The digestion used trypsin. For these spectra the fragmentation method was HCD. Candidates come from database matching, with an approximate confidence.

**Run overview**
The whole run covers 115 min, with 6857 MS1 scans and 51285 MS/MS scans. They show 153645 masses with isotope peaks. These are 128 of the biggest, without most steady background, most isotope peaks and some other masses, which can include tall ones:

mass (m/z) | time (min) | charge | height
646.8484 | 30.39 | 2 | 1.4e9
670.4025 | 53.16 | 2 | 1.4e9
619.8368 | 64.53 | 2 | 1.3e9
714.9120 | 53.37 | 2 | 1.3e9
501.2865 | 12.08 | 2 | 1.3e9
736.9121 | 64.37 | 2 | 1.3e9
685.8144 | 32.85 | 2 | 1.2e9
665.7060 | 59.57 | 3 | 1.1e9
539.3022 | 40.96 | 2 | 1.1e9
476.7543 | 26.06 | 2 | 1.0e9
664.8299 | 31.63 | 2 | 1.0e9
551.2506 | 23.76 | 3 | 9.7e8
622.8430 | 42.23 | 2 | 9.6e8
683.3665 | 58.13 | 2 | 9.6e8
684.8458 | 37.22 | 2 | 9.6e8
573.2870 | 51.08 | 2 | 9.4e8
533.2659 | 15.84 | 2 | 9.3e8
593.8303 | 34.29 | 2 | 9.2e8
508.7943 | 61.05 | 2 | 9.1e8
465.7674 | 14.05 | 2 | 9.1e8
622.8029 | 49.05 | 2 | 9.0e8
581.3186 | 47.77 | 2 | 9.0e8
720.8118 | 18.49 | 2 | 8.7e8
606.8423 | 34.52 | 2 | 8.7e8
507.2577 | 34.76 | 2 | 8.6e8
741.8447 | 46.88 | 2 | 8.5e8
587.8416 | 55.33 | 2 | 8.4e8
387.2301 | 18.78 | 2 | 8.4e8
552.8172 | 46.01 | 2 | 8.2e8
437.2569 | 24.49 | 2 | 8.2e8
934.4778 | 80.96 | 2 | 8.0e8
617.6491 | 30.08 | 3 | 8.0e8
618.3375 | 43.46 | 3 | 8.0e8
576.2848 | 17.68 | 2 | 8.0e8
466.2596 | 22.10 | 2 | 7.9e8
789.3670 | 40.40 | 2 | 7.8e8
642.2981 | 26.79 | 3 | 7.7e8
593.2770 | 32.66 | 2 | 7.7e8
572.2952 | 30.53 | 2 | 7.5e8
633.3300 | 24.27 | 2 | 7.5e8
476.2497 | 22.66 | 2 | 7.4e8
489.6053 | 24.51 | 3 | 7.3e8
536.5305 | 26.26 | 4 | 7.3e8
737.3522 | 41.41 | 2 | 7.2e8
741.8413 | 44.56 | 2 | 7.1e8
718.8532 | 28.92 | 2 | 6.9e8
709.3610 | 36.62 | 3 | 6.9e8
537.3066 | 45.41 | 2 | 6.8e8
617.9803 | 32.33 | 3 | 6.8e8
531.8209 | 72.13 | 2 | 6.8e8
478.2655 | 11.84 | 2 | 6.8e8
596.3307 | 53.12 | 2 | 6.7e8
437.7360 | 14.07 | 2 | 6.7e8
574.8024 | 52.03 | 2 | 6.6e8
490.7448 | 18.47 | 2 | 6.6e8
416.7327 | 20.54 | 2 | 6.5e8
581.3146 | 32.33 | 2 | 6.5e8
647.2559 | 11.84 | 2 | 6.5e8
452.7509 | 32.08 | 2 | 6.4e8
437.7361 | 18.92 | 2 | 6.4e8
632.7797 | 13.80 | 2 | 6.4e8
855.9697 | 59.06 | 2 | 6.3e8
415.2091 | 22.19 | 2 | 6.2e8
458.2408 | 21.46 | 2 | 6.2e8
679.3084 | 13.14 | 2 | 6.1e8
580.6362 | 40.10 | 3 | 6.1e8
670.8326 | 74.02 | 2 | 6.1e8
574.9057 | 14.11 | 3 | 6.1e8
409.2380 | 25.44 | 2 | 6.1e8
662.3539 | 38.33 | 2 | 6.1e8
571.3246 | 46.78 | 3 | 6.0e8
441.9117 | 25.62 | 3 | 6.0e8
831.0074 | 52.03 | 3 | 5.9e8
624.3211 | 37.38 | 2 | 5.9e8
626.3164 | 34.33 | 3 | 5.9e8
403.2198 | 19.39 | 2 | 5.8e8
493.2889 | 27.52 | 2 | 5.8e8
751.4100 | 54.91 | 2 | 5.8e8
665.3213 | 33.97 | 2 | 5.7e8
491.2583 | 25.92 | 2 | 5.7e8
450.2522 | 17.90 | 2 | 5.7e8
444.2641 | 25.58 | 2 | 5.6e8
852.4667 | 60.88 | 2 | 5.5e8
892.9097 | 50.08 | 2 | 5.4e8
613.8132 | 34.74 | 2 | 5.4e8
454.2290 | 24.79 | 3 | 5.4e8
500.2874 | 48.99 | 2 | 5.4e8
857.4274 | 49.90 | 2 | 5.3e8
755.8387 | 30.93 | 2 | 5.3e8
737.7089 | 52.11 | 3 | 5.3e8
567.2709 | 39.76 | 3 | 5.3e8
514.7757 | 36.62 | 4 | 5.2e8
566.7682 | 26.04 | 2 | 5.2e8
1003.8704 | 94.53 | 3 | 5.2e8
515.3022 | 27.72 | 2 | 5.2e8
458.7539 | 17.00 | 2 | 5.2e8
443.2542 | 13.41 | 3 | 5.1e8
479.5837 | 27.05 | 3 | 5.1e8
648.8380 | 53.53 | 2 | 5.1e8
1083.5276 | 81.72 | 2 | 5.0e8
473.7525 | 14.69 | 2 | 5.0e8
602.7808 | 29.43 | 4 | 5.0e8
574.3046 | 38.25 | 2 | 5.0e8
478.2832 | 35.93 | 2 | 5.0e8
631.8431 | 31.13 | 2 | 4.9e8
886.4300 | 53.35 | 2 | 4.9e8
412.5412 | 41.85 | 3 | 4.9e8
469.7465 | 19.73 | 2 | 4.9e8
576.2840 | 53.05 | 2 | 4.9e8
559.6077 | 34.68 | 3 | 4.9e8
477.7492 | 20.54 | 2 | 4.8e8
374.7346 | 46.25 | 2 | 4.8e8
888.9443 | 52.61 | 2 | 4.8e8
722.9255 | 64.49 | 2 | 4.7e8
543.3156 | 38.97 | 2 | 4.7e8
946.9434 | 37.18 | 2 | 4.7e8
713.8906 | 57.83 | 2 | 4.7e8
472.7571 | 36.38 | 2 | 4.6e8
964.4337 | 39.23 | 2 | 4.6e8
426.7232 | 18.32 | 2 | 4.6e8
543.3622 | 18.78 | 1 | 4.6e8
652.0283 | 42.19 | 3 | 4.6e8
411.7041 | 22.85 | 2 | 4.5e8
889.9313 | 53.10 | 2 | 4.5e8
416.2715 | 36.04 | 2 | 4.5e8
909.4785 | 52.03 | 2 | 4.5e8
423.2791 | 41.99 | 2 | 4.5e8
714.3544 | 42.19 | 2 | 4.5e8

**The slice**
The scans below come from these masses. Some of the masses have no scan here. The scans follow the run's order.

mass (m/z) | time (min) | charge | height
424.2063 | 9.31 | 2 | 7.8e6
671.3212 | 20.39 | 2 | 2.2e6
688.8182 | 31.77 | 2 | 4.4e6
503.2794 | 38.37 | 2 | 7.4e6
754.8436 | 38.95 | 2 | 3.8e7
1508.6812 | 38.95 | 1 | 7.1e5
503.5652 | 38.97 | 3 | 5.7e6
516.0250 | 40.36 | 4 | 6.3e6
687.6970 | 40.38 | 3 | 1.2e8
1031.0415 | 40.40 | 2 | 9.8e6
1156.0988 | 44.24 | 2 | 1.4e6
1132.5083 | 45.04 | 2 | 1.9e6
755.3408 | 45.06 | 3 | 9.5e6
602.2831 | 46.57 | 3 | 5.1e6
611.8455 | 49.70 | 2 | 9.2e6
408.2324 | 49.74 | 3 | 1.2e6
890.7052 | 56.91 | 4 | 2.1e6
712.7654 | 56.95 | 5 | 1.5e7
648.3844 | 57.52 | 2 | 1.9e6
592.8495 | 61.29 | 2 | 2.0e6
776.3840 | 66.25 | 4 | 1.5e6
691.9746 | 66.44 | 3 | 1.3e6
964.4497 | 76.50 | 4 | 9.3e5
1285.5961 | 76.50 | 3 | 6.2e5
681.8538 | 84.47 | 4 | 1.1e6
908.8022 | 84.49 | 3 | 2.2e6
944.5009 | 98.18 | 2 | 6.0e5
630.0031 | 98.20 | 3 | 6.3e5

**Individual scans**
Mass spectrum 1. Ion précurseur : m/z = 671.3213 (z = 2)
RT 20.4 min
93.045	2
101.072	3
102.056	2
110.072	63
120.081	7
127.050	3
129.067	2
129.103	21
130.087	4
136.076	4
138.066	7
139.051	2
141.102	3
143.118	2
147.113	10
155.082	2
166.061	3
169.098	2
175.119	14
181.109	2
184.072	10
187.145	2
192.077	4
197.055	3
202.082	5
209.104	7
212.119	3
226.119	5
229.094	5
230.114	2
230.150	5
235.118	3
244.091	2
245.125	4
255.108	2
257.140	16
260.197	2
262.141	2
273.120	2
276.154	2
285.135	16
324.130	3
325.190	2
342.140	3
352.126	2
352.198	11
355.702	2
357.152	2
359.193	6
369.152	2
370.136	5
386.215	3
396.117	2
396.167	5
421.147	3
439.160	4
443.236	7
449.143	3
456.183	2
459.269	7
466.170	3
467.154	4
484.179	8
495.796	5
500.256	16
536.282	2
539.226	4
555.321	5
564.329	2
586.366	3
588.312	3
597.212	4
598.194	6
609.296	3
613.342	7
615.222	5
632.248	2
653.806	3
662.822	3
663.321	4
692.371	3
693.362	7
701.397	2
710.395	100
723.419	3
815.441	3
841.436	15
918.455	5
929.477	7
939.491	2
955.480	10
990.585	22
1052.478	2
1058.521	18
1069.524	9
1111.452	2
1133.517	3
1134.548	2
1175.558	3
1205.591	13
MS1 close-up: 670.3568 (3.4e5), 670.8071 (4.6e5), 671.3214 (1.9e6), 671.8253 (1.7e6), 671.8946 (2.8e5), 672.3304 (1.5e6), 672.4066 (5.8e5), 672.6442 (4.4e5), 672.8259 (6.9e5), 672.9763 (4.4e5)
Fragment assignments:
* 127.050 = b2-H2O
* 175.119 = y1
* 184.072 = b3-H2O
* 202.082 = b3
* 245.125 = a4
* 255.108 = b4-H2O
* 273.120 = b4
* 355.702 = y7(2+)
* 357.152 = internal-GANN
* 369.152 = b5-H2O
* 370.136 = b5-NH3
* 386.215 = y3
* 443.236 = y4
* 484.179 = b6-NH3
* 500.256 = y5
* 536.282 = internal-PLGGPN
* 613.342 = y6
* 615.222 = b7-NH3
* 632.248 = b7
* 693.362 = y7-NH3
* 710.395 = y7
* 841.436 = y8
* 955.480 = y9
* 1069.524 = y10
Call: GSGANNMPLGGPNR
P(correct): 99%

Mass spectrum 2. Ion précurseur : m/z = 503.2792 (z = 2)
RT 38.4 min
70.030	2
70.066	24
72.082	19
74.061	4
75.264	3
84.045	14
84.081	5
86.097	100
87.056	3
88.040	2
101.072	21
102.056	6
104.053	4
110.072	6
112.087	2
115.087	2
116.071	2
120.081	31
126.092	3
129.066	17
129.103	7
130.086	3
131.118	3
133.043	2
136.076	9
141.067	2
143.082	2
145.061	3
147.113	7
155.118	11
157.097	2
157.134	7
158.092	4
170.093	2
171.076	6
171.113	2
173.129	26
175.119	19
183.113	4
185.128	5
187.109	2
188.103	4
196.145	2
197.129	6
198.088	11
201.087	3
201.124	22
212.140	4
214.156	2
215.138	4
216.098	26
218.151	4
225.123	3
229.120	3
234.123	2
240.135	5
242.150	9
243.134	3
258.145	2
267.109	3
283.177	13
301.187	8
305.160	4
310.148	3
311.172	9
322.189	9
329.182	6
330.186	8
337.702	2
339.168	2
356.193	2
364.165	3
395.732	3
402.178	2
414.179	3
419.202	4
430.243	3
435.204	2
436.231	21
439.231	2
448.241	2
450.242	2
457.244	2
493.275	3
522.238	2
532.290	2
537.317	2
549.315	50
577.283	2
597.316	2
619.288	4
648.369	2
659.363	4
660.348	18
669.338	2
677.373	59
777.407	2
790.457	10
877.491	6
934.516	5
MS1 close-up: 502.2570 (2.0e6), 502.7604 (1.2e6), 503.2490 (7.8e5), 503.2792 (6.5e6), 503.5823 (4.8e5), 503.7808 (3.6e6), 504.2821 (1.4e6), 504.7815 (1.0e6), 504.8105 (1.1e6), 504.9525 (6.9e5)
Fragment assignments:
* 84.045 = Imm-Q-NH3
* 86.097 = Imm-L/I
* 87.056 = Imm-N
* 101.072 = a2
* 112.087 = Imm-R-NH3
* 120.081 = Imm-F
* 129.066 = b2
* 145.061 = internal-GS
* 158.092 = y1-NH3
* 173.129 = internal-SL-CO
* 175.119 = y1
* 183.113 = internal-SL-H2O
* 188.103 = a3
* 198.088 = b3-H2O
* 201.124 = internal-SL
* 214.156 = internal-LQ-CO
* 216.098 = b3
* 240.135 = internal-GSL-H2O
* 242.150 = internal-LQ
* 258.145 = internal-GSL
* 301.187 = a4
* 305.160 = y2-NH3
* 311.172 = b4-H2O
* 322.189 = y2
* 329.182 = b4
* 356.193 = internal-QLN
* 395.732 = y6(2+)
* 419.202 = y3-NH3
* 430.243 = y7-H2O(2+)
* 436.231 = y3
* 439.231 = b5-H2O
* 457.244 = b5
* 532.290 = y4-NH3
* 549.315 = y4
* 660.348 = y5-NH3
* 677.373 = y5
* 790.457 = y6
* 877.491 = y7
* 934.516 = y8
Call: AGSLQLNFR
P(correct): 99%
Likely also present: EHFIAAAFPSAC[Carbamidomethyl]GK [z=3] - y1 147.113, b2 267.109, y3 364.165, b3 414.179, y4 435.204, y5 522.238, y6 619.288, b6 669.338

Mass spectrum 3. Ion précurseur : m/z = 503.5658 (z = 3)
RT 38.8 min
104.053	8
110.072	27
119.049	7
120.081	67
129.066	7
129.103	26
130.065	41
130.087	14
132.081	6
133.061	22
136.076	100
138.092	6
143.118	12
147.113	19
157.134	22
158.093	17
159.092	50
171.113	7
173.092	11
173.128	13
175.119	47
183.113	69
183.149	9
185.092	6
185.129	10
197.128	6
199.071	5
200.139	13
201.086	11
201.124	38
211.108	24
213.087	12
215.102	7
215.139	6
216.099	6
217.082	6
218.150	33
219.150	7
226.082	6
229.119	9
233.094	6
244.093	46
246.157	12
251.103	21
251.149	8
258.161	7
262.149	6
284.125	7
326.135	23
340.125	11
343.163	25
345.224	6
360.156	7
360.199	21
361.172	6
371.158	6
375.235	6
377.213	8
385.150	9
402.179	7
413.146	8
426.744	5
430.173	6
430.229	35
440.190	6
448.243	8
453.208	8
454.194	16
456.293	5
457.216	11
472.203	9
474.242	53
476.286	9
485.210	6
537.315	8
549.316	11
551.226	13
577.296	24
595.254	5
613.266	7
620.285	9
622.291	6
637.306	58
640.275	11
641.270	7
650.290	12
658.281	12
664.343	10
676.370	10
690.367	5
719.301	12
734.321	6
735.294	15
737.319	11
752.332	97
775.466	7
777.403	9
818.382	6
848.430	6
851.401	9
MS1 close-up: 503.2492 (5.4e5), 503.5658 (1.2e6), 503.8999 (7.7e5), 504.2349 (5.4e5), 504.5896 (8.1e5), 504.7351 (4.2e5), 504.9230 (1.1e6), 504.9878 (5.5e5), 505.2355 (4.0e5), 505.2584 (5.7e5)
Fragment assignments:
* 136.076 = Imm-Y
* 158.093 = y1-NH3
* 159.092 = Imm-W
* 175.119 = y1
* 201.124 = a2
* 211.108 = b2-H2O
* 229.119 = b2
* 246.157 = y2
* 326.135 = b3-H2O
* 343.163 = internal-VDQ
* 360.199 = y3
* 430.173 = internal-DQW
* 454.194 = b4-H2O
* 457.216 = y4-NH3
* 472.203 = b4
* 474.242 = y4
* 620.285 = y5-NH3
* 637.306 = y5
* 640.275 = b5-H2O
* 658.281 = b5
* 734.321 = y6-H2O
* 752.332 = y6
* 851.401 = y7
Call: EVDQWVDYNNAR
P(correct): 99%

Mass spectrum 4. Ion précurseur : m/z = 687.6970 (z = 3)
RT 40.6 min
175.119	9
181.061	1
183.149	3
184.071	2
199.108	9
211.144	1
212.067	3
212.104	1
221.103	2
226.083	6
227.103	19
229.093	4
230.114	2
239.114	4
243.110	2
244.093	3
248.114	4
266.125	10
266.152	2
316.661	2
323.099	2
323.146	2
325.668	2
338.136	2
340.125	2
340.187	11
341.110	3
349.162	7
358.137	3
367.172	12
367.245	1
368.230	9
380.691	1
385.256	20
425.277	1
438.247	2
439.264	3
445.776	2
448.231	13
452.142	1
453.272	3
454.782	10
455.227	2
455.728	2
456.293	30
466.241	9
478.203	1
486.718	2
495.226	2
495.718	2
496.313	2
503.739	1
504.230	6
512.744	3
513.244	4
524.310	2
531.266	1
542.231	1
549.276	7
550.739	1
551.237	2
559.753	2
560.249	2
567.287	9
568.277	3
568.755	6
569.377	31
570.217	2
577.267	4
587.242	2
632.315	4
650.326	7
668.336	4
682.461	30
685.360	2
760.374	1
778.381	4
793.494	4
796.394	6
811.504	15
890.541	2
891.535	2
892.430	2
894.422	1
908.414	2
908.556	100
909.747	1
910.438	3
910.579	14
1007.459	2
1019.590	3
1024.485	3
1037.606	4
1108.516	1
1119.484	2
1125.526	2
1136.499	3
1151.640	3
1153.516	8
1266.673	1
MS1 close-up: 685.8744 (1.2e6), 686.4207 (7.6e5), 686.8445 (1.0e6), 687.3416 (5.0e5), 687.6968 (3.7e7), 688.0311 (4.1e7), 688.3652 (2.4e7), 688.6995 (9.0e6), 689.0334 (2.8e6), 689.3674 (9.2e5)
Fragment assignments:
* 175.119 = y1
* 183.149 = internal-PL-CO
* 199.108 = internal-EP-CO
* 211.144 = internal-PL
* 212.104 = internal-TQ-H2O
* 221.103 = internal-HT-H2O
* 226.083 = internal-NE-H2O
* 227.103 = internal-EP
* 229.093 = internal-NN
* 230.114 = internal-TQ
* 239.114 = internal-HT
* 243.110 = internal-QN
* 244.093 = internal-NE
* 248.114 = b3-H2O
* 266.125 = b3
* 325.668 = b7-H2O(2+)
* 340.125 = internal-NNE-H2O
* 340.187 = internal-PEL
* 349.162 = b4-H2O
* 358.137 = internal-NNE
* 367.172 = b4
* 367.245 = y3-H2O
* 368.230 = y3-NH3
* 385.256 = y3
* 438.247 = a5
* 439.264 = y4-NH3
* 445.776 = y8-H2O(2+)
* 448.231 = b5-H2O
* 453.272 = internal-PELL
* 454.782 = y8(2+)
* 456.293 = y4
* 466.241 = b5
* 503.739 = b10-H2O(2+)
* 504.230 = b10-NH3(2+)
* 512.744 = b10(2+)
* 513.244 = b10(2+)+i
* 524.310 = internal-PELLA
* 549.276 = b6-H2O
* 567.287 = b6
* 568.755 = b11-NH3(2+)
* 569.377 = y5
* 577.267 = b11(2+)
* 650.326 = b7-H2O
* 668.336 = b7
* 682.461 = y6
* 778.381 = b8-H2O
* 793.494 = y7-H2O
* 796.394 = b8
* 811.504 = y7
* 890.541 = y8-H2O
* 891.535 = y8-NH3
* 892.430 = b9-H2O
* 908.556 = y8
* 910.438 = b9
* 1007.459 = b10-NH3
* 1019.590 = y9-H2O
* 1024.485 = b10
* 1037.606 = y9
* 1125.526 = a11
* 1136.499 = b11-NH3
* 1151.640 = y10
* 1153.516 = b11
Call: GAHTVTTQNNEPELLAPLR
P(correct): 99%

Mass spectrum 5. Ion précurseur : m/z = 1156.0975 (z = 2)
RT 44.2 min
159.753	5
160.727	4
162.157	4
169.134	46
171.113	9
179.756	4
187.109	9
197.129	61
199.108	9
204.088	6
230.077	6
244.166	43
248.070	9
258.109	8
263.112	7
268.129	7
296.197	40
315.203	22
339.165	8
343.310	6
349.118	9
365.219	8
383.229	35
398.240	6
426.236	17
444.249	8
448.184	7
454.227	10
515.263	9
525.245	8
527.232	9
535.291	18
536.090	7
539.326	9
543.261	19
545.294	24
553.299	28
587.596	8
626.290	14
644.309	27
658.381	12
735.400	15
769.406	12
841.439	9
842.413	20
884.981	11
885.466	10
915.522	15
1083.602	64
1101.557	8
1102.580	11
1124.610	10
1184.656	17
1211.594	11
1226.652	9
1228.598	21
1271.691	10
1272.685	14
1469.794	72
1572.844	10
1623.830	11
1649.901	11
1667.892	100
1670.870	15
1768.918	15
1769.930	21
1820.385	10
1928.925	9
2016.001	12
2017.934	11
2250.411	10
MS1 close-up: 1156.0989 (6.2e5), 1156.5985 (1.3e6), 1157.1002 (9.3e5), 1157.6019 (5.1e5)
Fragment assignments:
* 169.134 = a2
* 171.113 = internal-GI
* 187.109 = internal-VS
* 197.129 = b2
* 199.108 = internal-TP
* 244.166 = y2
* 248.070 = internal-SC[Carbamidomethyl]
* 296.197 = b3
* 315.203 = y3
* 349.118 = internal-SC[Carbamidomethyl]T
* 365.219 = b4-H2O
* 383.229 = b4
* 426.236 = y4-H2O
* 444.249 = y4
* 448.184 = internal-VSC[Carbamidomethyl]T
* 515.263 = a5
* 525.245 = b5-H2O
* 543.261 = b5
* 545.294 = y5
* 626.290 = b6-H2O
* 644.309 = b6
* 658.381 = y6
* 735.400 = y15(2+)
* 842.413 = b8
* 884.981 = y18(2+)
* 915.522 = y9
* 1083.602 = y11
* 1184.656 = y12
* 1228.598 = b12
* 1271.691 = y13
* 1272.685 = y13+i
* 1469.794 = y15
* 1649.901 = y17-H2O
* 1667.892 = y17
* 1768.918 = y18
* 1769.930 = y18+i
* 2016.001 = y20
Call: PVVSC[Carbamidomethyl]TPTPTSTPASGIITEAPK
P(correct): 99%

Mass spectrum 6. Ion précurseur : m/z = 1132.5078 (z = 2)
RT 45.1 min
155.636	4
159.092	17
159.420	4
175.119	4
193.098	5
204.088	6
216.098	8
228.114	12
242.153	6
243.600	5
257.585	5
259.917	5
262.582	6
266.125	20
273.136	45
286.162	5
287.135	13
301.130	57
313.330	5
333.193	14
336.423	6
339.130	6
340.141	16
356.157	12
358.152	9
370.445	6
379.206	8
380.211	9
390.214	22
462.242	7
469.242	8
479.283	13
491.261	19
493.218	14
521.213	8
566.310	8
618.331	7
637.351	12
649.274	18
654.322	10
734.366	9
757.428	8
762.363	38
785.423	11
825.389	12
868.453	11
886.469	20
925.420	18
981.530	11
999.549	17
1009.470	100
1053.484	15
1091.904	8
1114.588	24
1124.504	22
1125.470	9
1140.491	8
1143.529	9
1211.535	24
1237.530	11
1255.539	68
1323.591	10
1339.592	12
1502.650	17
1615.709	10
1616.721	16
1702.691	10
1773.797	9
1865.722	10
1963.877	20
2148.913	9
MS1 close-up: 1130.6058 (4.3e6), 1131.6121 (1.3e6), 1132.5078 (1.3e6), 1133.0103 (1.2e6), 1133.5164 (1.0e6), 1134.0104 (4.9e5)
Fragment assignments:
* 159.092 = Imm-W
* 216.098 = internal-QS
* 273.136 = a2
* 301.130 = b2
* 333.193 = y2
* 340.141 = b3-H2O
* 356.157 = internal-PSGN
* 358.152 = b3
* 390.214 = y3
* 491.261 = y4
* 493.218 = a4
* 521.213 = b4
* 649.274 = b5
* 654.322 = y5
* 734.366 = a6
* 762.363 = b6
* 825.389 = y7
* 925.420 = b7
* 1009.470 = y9
* 1053.484 = b8
* 1124.504 = y10
* 1211.535 = y11
* 1237.530 = b10-H2O
* 1255.539 = b10
* 1339.592 = y12
* 1502.650 = y13
* 1963.877 = y17
Call: HYGYQLYQSDPSGNYTGWK
P(correct): 99%

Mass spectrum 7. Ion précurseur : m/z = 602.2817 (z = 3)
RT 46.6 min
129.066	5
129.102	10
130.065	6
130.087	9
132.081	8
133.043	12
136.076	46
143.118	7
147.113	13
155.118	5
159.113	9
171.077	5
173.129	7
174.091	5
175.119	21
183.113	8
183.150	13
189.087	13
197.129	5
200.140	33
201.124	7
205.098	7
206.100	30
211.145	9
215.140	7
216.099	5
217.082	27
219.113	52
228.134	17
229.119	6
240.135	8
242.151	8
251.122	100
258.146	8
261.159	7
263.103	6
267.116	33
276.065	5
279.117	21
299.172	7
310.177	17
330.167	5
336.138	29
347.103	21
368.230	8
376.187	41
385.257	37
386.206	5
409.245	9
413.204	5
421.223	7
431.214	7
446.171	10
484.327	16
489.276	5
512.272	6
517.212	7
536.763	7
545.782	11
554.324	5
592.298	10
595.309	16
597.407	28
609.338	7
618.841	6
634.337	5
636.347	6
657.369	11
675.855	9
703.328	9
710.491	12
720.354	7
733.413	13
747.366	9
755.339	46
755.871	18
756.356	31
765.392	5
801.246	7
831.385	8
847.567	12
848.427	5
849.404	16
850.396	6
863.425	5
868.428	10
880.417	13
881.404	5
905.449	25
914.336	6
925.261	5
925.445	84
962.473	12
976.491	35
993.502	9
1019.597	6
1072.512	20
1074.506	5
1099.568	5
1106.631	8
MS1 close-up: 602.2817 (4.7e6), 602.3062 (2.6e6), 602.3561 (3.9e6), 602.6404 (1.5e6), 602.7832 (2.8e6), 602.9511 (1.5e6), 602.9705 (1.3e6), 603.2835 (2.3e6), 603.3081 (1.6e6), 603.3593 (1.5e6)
Fragment assignments:
* 133.043 = Imm-C(cam)
* 136.076 = Imm-Y
* 175.119 = y1
* 267.116 = a2
* 368.230 = y3-NH3
* 385.257 = y3
* 484.327 = y4
* 597.407 = y5
* 609.338 = y11-H2O(2+)
* 675.855 = y12(2+)
* 710.491 = y6
* 747.366 = y13-NH3(2+)
* 755.871 = y13(2+)
* 1019.597 = y9
* 1106.631 = y10
Call: YMC[Carbamidomethyl]DESGDHLLVPLR
P(correct): 90%
Likely also present: SEITVNAQLEQSTEQK [z=3] - y1 147.113, b2 217.082, b3 330.167, b4 431.214, y5 592.298, y6 720.354, y8 962.473

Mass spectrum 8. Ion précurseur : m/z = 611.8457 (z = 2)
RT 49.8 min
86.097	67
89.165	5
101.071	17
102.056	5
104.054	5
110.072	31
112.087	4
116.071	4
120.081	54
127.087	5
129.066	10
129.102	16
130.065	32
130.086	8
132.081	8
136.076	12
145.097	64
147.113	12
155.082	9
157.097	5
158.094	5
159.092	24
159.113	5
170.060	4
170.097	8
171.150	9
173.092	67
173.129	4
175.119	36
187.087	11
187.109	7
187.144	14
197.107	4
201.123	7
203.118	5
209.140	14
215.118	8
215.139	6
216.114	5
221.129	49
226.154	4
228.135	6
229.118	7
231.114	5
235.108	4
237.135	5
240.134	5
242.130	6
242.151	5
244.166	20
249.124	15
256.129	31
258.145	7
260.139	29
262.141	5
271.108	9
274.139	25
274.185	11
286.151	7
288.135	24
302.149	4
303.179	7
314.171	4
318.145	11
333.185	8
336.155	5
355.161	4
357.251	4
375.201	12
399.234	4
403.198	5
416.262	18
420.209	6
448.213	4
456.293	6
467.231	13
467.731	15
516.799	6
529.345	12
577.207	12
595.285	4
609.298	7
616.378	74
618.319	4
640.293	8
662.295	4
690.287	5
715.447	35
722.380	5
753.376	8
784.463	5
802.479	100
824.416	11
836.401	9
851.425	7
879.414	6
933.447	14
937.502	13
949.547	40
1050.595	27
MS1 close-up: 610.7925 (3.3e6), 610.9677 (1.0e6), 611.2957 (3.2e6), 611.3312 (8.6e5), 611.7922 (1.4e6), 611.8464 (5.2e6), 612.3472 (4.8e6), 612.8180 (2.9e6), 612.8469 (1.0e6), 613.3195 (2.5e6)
Fragment assignments:
* 86.097 = Imm-L/I
* 101.071 = Imm-Q
* 112.087 = Imm-R-NH3
* 120.081 = Imm-F
* 145.097 = a2
* 155.082 = b2-H2O
* 158.094 = y1-NH3
* 159.113 = internal-SV-CO
* 173.092 = b2
* 173.129 = internal-SI-CO
* 175.119 = y1
* 187.109 = internal-SV
* 201.123 = internal-SI
* 221.129 = internal-TF-CO
* 231.114 = internal-TF-H2O
* 235.108 = internal-FS
* 242.151 = internal-LQ
* 249.124 = internal-TF
* 256.129 = b3-H2O
* 274.139 = b3
* 286.151 = y2-NH3
* 303.179 = y2
* 318.145 = internal-TFS-H2O
* 336.155 = internal-TFS
* 399.234 = y3-NH3
* 403.198 = b4-H2O
* 416.262 = y3
* 516.799 = y9-H2O(2+)
* 529.345 = y4
* 616.378 = y5
* 715.447 = y6
* 784.463 = y7-H2O
* 802.479 = y7
* 949.547 = y8
* 1050.595 = y9
Call: TATFSVSILQR
P(correct): 99%
Likely also present: TWLAIGYSADK [z=2] - y1 147.113, y2 262.141, b2 288.135, y4 420.209, y6 640.293, y7 753.376, y8 824.416, y9 937.502

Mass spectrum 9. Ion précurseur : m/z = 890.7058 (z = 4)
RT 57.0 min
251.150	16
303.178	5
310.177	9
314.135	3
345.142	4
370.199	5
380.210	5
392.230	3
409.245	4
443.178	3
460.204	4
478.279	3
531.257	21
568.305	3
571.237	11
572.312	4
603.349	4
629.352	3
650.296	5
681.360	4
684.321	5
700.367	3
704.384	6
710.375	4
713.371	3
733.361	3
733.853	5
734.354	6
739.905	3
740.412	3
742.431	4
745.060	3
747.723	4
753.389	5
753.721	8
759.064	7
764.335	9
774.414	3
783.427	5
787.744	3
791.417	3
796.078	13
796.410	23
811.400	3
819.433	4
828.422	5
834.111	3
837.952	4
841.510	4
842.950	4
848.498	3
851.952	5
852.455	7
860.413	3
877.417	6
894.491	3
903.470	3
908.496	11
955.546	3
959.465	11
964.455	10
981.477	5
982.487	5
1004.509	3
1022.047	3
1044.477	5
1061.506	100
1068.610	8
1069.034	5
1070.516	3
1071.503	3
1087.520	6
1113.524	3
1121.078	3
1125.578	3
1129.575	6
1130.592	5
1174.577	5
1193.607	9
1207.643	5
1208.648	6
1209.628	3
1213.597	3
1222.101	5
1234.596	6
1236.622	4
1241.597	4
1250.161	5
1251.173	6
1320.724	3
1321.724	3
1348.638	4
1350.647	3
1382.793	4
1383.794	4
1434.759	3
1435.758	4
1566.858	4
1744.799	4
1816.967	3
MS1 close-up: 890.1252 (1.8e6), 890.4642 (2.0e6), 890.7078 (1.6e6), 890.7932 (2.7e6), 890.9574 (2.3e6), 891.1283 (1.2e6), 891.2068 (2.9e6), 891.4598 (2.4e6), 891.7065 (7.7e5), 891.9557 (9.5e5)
Fragment assignments:
* 251.150 = b2
* 303.178 = y2
* 314.135 = internal-PES
* 345.142 = internal-SEQ
* 370.199 = b3-H2O
* 443.178 = internal-PESE
* 478.279 = b8(2+)
* 531.257 = y9(2+)
* 568.305 = b15(3+)
* 571.237 = internal-PESEQ
* 603.349 = b10(2+)
* 629.352 = b5
* 650.296 = y5
* 681.360 = b18(3+)
* 684.321 = internal-PESEQI
* 704.384 = b12(2+)
* 710.375 = b19(3+)
* 739.905 = b13(2+)
* 740.412 = b13(2+)+i
* 742.431 = b6
* 753.389 = b20(3+)
* 753.721 = b20(3+)+i
* 764.335 = y6
* 774.414 = b14-H2O(2+)
* 783.427 = b14(2+)
* 796.078 = b21(3+)
* 796.410 = b21(3+)+i
* 841.510 = b7
* 842.950 = b15-H2O(2+)
* 851.952 = b15(2+)
* 852.455 = b15(2+)+i
* 877.417 = y7
* 908.496 = b16(2+)
* 955.546 = b8
* 964.455 = y8
* 1044.477 = y9-NH3
* 1061.506 = y9
* 1121.078 = b20-NH3(2+)
* 1129.575 = b20(2+)
* 1174.577 = y10
* 1193.607 = b21(2+)
* 1250.161 = b22(2+)
* 1744.799 = y15
Call: HIHLQLVNIHMAASHLPESEQIPSLNSMEQR
P(correct): 99%
Likely also present: LLATQAHLGSTNLNFQMQQYVYK [z=3] - y2 310.177, y3 409.245, y4 572.312, y5 700.367, y6 828.422, b8 848.498, y7 959.465, y8 1087.520, b12 1207.643, y9 1234.596, b13 1320.724, y10 1348.638

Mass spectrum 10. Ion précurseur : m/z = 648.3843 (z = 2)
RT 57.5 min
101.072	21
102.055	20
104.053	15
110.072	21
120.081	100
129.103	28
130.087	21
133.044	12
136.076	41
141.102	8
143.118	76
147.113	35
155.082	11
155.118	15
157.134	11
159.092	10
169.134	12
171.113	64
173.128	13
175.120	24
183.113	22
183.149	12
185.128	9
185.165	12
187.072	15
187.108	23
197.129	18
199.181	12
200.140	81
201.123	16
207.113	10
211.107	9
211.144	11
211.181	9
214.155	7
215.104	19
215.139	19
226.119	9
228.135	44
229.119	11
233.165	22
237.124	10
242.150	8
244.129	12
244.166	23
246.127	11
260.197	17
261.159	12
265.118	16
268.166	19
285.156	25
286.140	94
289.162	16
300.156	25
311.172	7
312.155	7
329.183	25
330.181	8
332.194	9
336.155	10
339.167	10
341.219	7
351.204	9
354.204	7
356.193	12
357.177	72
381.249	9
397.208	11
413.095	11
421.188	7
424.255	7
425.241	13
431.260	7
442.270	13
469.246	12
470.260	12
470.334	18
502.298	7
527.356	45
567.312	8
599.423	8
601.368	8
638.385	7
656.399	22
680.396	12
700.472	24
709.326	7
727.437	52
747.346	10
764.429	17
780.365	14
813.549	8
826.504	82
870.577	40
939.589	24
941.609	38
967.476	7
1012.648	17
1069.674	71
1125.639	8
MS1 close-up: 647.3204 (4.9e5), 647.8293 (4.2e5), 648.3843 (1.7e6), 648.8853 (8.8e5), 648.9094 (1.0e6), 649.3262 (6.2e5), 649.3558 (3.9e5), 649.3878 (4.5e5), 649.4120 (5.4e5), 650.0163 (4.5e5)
Fragment assignments:
* 102.055 = Imm-E
* 129.103 = y1-H2O
* 130.087 = y1-NH3
* 143.118 = a2
* 147.113 = y1
* 171.113 = b2
* 260.197 = y2
* 268.166 = internal-GPL
* 286.140 = b3
* 300.156 = internal-LDA
* 329.183 = a4
* 339.167 = b4-H2O
* 357.177 = b4
* 381.249 = internal-GPLI
* 397.208 = internal-EGPL
* 442.270 = a5
* 470.260 = b5
* 470.334 = y4
* 527.356 = y5
* 638.385 = y6-H2O
* 656.399 = y6
* 727.437 = y7
* 826.504 = y8
* 939.589 = y9
Call: GLDAIVAEGPLIK
P(correct): 99%

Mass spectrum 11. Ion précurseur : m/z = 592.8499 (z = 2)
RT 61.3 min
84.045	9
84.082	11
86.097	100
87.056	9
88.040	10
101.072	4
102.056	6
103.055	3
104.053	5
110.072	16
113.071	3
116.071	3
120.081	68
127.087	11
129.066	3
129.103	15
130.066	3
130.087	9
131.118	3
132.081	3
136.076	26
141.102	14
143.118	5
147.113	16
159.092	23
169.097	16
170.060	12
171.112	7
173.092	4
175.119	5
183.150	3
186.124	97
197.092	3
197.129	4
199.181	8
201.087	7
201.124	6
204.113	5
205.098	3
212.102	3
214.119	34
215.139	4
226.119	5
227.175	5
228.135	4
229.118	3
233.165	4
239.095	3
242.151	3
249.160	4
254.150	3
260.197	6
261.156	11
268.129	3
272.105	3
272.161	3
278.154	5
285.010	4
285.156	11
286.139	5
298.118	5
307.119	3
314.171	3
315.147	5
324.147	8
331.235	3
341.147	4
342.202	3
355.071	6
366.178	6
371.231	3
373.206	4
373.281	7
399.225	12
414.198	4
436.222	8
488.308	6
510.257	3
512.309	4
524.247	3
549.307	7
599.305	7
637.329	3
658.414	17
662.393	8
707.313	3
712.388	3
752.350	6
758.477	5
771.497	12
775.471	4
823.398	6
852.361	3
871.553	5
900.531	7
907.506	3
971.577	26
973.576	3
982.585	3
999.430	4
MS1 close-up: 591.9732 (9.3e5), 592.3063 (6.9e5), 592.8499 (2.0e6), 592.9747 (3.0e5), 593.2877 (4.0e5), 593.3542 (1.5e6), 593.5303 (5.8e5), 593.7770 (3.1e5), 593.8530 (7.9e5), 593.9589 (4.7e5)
Fragment assignments:
* 84.045 = Imm-E-H2O
* 84.082 = Imm-K-NH3
* 86.097 = Imm-L/I
* 87.056 = a1
* 88.040 = Imm-D
* 102.056 = Imm-E
* 129.103 = y1-H2O
* 130.087 = y1-NH3
* 143.118 = internal-VA-CO
* 147.113 = y1
* 171.112 = internal-VA
* 173.092 = internal-AE-CO
* 186.124 = a2
* 197.092 = b2-NH3
* 199.181 = internal-IL-CO
* 201.087 = internal-AE
* 201.124 = internal-LD-CO
* 214.119 = b2
* 227.175 = internal-IL
* 229.118 = internal-LD
* 260.197 = y2
* 268.129 = b3-NH3
* 285.156 = b3
* 286.139 = internal-GLD
* 314.171 = internal-AEI
* 342.202 = internal-LDI
* 373.281 = y3
* 399.225 = internal-IGLD
* 414.198 = b4
* 488.308 = y4
* 510.257 = b5-NH3
* 658.414 = y6
* 771.497 = y7
* 971.577 = y9
Call: NVAEIGLDILK
P(correct): 99%

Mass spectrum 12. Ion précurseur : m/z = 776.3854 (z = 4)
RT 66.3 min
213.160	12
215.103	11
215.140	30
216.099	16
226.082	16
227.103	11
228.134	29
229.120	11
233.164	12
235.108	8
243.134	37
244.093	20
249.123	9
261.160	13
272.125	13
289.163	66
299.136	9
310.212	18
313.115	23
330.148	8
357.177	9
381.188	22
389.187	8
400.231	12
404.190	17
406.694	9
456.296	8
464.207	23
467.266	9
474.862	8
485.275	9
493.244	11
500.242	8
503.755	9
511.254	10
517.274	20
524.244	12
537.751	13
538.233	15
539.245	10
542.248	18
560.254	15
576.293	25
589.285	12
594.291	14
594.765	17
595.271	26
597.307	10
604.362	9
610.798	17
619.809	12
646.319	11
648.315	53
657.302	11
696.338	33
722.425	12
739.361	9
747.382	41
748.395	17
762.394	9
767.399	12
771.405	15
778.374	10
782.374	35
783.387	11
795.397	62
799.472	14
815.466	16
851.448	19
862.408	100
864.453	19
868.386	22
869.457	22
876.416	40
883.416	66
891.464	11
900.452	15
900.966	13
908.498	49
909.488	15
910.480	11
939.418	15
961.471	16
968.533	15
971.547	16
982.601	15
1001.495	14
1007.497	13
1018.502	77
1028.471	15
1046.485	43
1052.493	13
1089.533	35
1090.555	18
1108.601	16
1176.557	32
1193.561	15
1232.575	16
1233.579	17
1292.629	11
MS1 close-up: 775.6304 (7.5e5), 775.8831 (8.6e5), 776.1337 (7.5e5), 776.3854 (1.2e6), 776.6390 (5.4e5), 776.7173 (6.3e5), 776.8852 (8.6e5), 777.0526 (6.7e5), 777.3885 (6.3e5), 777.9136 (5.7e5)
Fragment assignments:
* 215.140 = a2
* 243.134 = b2
* 493.244 = y4
* 542.248 = b5-H2O
* 560.254 = b5
* 594.291 = y5
* 657.302 = b6
* 782.374 = y7
* 851.448 = b8-H2O
* 869.457 = b8
* 883.416 = y8
* 968.533 = b9
* 1028.471 = y9-H2O
* 1046.485 = y9
* 1232.575 = y10
* 1233.579 = y10+i
Call: IEDTTPLVVLQGNSASNQWYTSTTNTMK as its M+3 isotope
P(correct): 85%
Competing matches: none of these [15%]

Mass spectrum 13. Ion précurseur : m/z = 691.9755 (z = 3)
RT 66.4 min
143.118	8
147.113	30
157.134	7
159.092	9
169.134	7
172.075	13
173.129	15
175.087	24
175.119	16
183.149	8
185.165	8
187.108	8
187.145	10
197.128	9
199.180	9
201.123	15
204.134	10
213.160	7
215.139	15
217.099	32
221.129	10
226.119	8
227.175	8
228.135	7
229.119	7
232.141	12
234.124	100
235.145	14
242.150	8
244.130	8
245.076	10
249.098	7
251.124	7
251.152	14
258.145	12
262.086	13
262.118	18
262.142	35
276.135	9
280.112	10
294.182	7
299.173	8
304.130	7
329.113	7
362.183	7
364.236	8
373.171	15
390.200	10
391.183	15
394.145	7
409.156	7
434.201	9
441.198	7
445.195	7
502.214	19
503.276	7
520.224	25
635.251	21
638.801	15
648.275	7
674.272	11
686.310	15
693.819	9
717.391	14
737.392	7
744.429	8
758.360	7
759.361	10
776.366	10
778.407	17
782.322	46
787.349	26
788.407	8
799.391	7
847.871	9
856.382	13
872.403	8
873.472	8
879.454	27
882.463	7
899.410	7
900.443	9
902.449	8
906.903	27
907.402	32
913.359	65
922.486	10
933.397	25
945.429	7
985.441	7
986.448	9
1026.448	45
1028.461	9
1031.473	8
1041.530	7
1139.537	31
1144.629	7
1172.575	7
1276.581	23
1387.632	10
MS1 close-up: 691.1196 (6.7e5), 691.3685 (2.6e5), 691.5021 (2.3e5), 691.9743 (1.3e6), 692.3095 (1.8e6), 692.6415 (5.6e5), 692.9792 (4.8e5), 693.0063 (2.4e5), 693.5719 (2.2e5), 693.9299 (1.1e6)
Fragment assignments:
* 147.113 = y1
* 199.180 = internal-LI-CO
* 227.175 = internal-LI
* 234.124 = a2
* 244.130 = y2-H2O
* 245.076 = internal-DE
* 251.152 = internal-HL
* 262.086 = internal-TC[Carbamidomethyl]
* 262.118 = b2
* 262.142 = y2
* 276.135 = internal-FQ
* 364.236 = internal-HLI
* 373.171 = y3-H2O
* 391.183 = y3
* 394.145 = internal-MFD
* 409.156 = internal-FTC[Carbamidomethyl]
* 502.214 = y4-H2O
* 520.224 = y4
* 635.251 = y5
* 638.801 = y10(2+)
* 686.310 = parent-NH3(3+)
* 693.819 = y11-H2O(2+)
* 776.366 = y12(2+)
* 782.322 = y6
* 847.871 = y13-NH3(2+)
* 856.382 = y13(2+)
* 906.903 = b14(2+)
* 907.402 = b14(2+)+i
* 913.359 = y7
* 1026.448 = y8
* 1139.537 = y9
* 1276.581 = y10
* 1387.632 = y11-NH3
Call: NFTC[Carbamidomethyl]FQHLIMFDEEDK
P(correct): 99%

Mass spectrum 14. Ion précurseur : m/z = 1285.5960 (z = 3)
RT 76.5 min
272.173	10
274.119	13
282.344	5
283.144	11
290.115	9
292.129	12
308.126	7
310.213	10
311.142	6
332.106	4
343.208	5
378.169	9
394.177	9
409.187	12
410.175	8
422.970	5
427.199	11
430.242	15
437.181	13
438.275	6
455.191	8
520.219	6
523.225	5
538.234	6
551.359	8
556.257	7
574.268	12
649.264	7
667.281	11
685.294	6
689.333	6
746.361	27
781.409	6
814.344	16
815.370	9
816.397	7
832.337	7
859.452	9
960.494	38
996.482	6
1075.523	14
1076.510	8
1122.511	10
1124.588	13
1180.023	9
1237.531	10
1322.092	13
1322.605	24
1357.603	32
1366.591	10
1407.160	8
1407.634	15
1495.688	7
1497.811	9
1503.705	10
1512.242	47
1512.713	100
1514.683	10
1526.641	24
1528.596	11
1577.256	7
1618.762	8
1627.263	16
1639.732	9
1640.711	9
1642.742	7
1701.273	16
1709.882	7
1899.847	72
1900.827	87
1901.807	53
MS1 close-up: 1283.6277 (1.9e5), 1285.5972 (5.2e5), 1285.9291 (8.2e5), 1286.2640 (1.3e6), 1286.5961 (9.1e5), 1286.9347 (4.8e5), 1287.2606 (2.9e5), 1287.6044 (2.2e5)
Fragment assignments:
* 272.173 = y2
* 274.119 = b3-H2O
* 290.115 = internal-GSY-H2O
* 292.129 = b3
* 308.126 = internal-GSY
* 310.213 = internal-PLV
* 343.208 = y3
* 378.169 = internal-FTE
* 427.199 = a4
* 430.242 = y4
* 437.181 = b4-H2O
* 438.275 = internal-PLVAG
* 455.191 = b4
* 551.359 = internal-PLVAGL
* 685.294 = b6-H2O
* 689.333 = y6
* 746.361 = y7
* 814.344 = b7-H2O
* 832.337 = b7
* 859.452 = y8
* 960.494 = y9
* 1075.523 = y10
* 1322.092 = y23(2+)
* 1357.603 = y24(2+)
* 1366.591 = y12
* 1407.160 = y25(2+)
* 1503.705 = y27-NH3(2+)
* 1526.641 = y13
* 1618.762 = y29-NH3(2+)
* 1627.263 = y29(2+)
* 1639.732 = y14
* 1899.847 = y16
Call: FGSYFTEPLVAGLDDTNKPYIC[Carbamidomethyl]C[Carbamidomethyl]MDTIGC[Carbamidomethyl]VSAPR
P(correct): 99%

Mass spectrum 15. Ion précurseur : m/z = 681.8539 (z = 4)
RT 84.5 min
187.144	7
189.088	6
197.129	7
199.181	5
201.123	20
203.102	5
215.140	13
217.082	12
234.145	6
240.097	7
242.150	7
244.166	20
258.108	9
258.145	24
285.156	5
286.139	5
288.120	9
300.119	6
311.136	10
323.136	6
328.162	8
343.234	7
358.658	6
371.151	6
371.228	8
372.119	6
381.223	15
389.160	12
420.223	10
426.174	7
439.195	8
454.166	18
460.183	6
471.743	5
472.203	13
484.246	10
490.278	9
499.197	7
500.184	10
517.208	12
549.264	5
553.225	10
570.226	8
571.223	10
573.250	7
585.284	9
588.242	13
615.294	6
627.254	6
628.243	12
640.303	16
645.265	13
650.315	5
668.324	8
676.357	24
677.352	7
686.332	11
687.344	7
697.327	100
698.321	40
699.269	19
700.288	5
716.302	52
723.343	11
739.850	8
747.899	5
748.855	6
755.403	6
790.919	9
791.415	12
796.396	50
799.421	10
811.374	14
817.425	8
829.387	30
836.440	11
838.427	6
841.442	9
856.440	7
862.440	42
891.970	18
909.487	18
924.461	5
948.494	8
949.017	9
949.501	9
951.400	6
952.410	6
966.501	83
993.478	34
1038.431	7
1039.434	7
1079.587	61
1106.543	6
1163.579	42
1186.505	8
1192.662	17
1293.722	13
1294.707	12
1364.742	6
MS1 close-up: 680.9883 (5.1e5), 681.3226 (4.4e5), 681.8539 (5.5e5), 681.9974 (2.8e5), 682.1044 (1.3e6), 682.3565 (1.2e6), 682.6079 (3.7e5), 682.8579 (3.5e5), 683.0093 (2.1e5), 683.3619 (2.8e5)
Fragment assignments:
* 187.144 = internal-LT-CO
* 189.088 = internal-TS
* 197.129 = internal-LT-H2O
* 203.102 = internal-TT
* 215.140 = internal-LT
* 217.082 = internal-SE
* 240.097 = internal-EQ-H2O
* 242.150 = internal-GAI
* 244.166 = y2
* 258.108 = internal-EQ
* 288.120 = internal-SEA
* 328.162 = internal-QAGA
* 372.119 = b3-NH3
* 381.223 = y3
* 460.183 = internal-MEQA
* 499.197 = b4-H2O
* 500.184 = b4-NH3
* 517.208 = b4
* 570.226 = b5-H2O
* 571.223 = b5-NH3
* 588.242 = b5
* 627.254 = b6-H2O
* 628.243 = b6-NH3
* 640.303 = y6
* 645.265 = b6
* 677.352 = parent-H2O(4+)
* 697.327 = y7
* 699.269 = b7-NH3
* 716.302 = b7
* 790.919 = y16(2+)
* 791.415 = y16(2+)+i
* 796.396 = y8
* 811.374 = b8-H2O
* 829.387 = b8
* 841.442 = y17(2+)
* 891.970 = y18(2+)
* 909.487 = y9
* 924.461 = b9-H2O
* 948.494 = y19(2+)
* 966.501 = y10
* 1079.587 = y11
* 1192.662 = y12
* 1293.722 = y13
* 1364.742 = y14
Call: QMEQAGAILTTSEATILGLVGGSDHPK
P(correct): 99%

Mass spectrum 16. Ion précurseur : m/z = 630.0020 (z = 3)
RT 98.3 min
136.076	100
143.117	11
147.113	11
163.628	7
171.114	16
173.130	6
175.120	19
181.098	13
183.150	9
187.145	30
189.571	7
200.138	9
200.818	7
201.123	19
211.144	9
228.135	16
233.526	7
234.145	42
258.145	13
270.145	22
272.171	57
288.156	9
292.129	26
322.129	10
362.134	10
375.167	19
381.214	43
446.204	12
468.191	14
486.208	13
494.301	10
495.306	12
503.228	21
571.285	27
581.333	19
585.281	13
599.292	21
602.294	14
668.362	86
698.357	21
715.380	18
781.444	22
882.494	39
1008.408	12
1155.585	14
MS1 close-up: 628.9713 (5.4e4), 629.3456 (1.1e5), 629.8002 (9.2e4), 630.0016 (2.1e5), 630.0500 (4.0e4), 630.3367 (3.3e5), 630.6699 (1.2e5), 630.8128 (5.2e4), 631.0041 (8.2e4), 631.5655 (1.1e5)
Fragment assignments:
* 136.076 = Imm-Y
* 143.117 = a2
* 147.113 = y1
* 171.114 = b2
* 173.130 = internal-IS-CO
* 200.138 = internal-NL-CO
* 201.123 = internal-IS
* 228.135 = internal-NL
* 234.145 = y2
* 258.145 = b3
* 270.145 = internal-ISS-H2O
* 288.156 = internal-ISS
* 292.129 = internal-YQ
* 381.214 = y3
* 486.208 = b5-NH3
* 494.301 = y4
* 503.228 = b5
* 581.333 = y5
* 599.292 = b6-NH3
* 668.362 = y6
* 698.357 = b7-NH3
* 715.380 = b7
* 781.444 = y7
* 882.494 = y8
Call: IGSMNLVYQTISSLFSK
P(correct): 99%

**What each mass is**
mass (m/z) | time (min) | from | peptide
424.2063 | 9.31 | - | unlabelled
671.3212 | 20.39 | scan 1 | GSGANNMPLGGPNR
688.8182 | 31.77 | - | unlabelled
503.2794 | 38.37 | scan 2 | AGSLQLNFR
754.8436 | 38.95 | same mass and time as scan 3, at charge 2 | EVDQWVDYNNAR
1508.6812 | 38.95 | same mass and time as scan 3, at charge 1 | EVDQWVDYNNAR
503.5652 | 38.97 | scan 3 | EVDQWVDYNNAR
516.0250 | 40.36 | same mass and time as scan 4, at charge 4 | GAHTVTTQNNEPELLAPLR
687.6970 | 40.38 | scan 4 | GAHTVTTQNNEPELLAPLR
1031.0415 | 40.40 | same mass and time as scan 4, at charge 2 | GAHTVTTQNNEPELLAPLR
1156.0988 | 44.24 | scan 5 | PVVSC[Carbamidomethyl]TPTPTSTPASGIITEAPK
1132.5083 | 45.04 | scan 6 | HYGYQLYQSDPSGNYTGWK
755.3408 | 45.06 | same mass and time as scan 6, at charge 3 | HYGYQLYQSDPSGNYTGWK
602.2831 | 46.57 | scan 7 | YMC[Carbamidomethyl]DESGDHLLVPLR
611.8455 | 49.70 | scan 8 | TATFSVSILQR
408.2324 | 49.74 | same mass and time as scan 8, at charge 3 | TATFSVSILQR
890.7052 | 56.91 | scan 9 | HIHLQLVNIHMAASHLPESEQIPSLNSMEQR
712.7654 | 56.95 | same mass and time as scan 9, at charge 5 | HIHLQLVNIHMAASHLPESEQIPSLNSMEQR
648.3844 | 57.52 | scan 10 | GLDAIVAEGPLIK
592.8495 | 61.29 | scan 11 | NVAEIGLDILK
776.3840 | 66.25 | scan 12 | IEDTTPLVVLQGNSASNQWYTSTTNTMK as its M+3 isotope
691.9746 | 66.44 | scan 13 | NFTC[Carbamidomethyl]FQHLIMFDEEDK
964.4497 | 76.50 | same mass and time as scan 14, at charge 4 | FGSYFTEPLVAGLDDTNKPYIC[Carbamidomethyl]C[Carbamidomethyl]MDTIGC[Carbamidomethyl]VSAPR
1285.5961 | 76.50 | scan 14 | FGSYFTEPLVAGLDDTNKPYIC[Carbamidomethyl]C[Carbamidomethyl]MDTIGC[Carbamidomethyl]VSAPR
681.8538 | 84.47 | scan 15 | QMEQAGAILTTSEATILGLVGGSDHPK
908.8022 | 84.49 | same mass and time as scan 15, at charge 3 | QMEQAGAILTTSEATILGLVGGSDHPK
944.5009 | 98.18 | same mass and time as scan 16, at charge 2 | IGSMNLVYQTISSLFSK
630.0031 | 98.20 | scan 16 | IGSMNLVYQTISSLFSK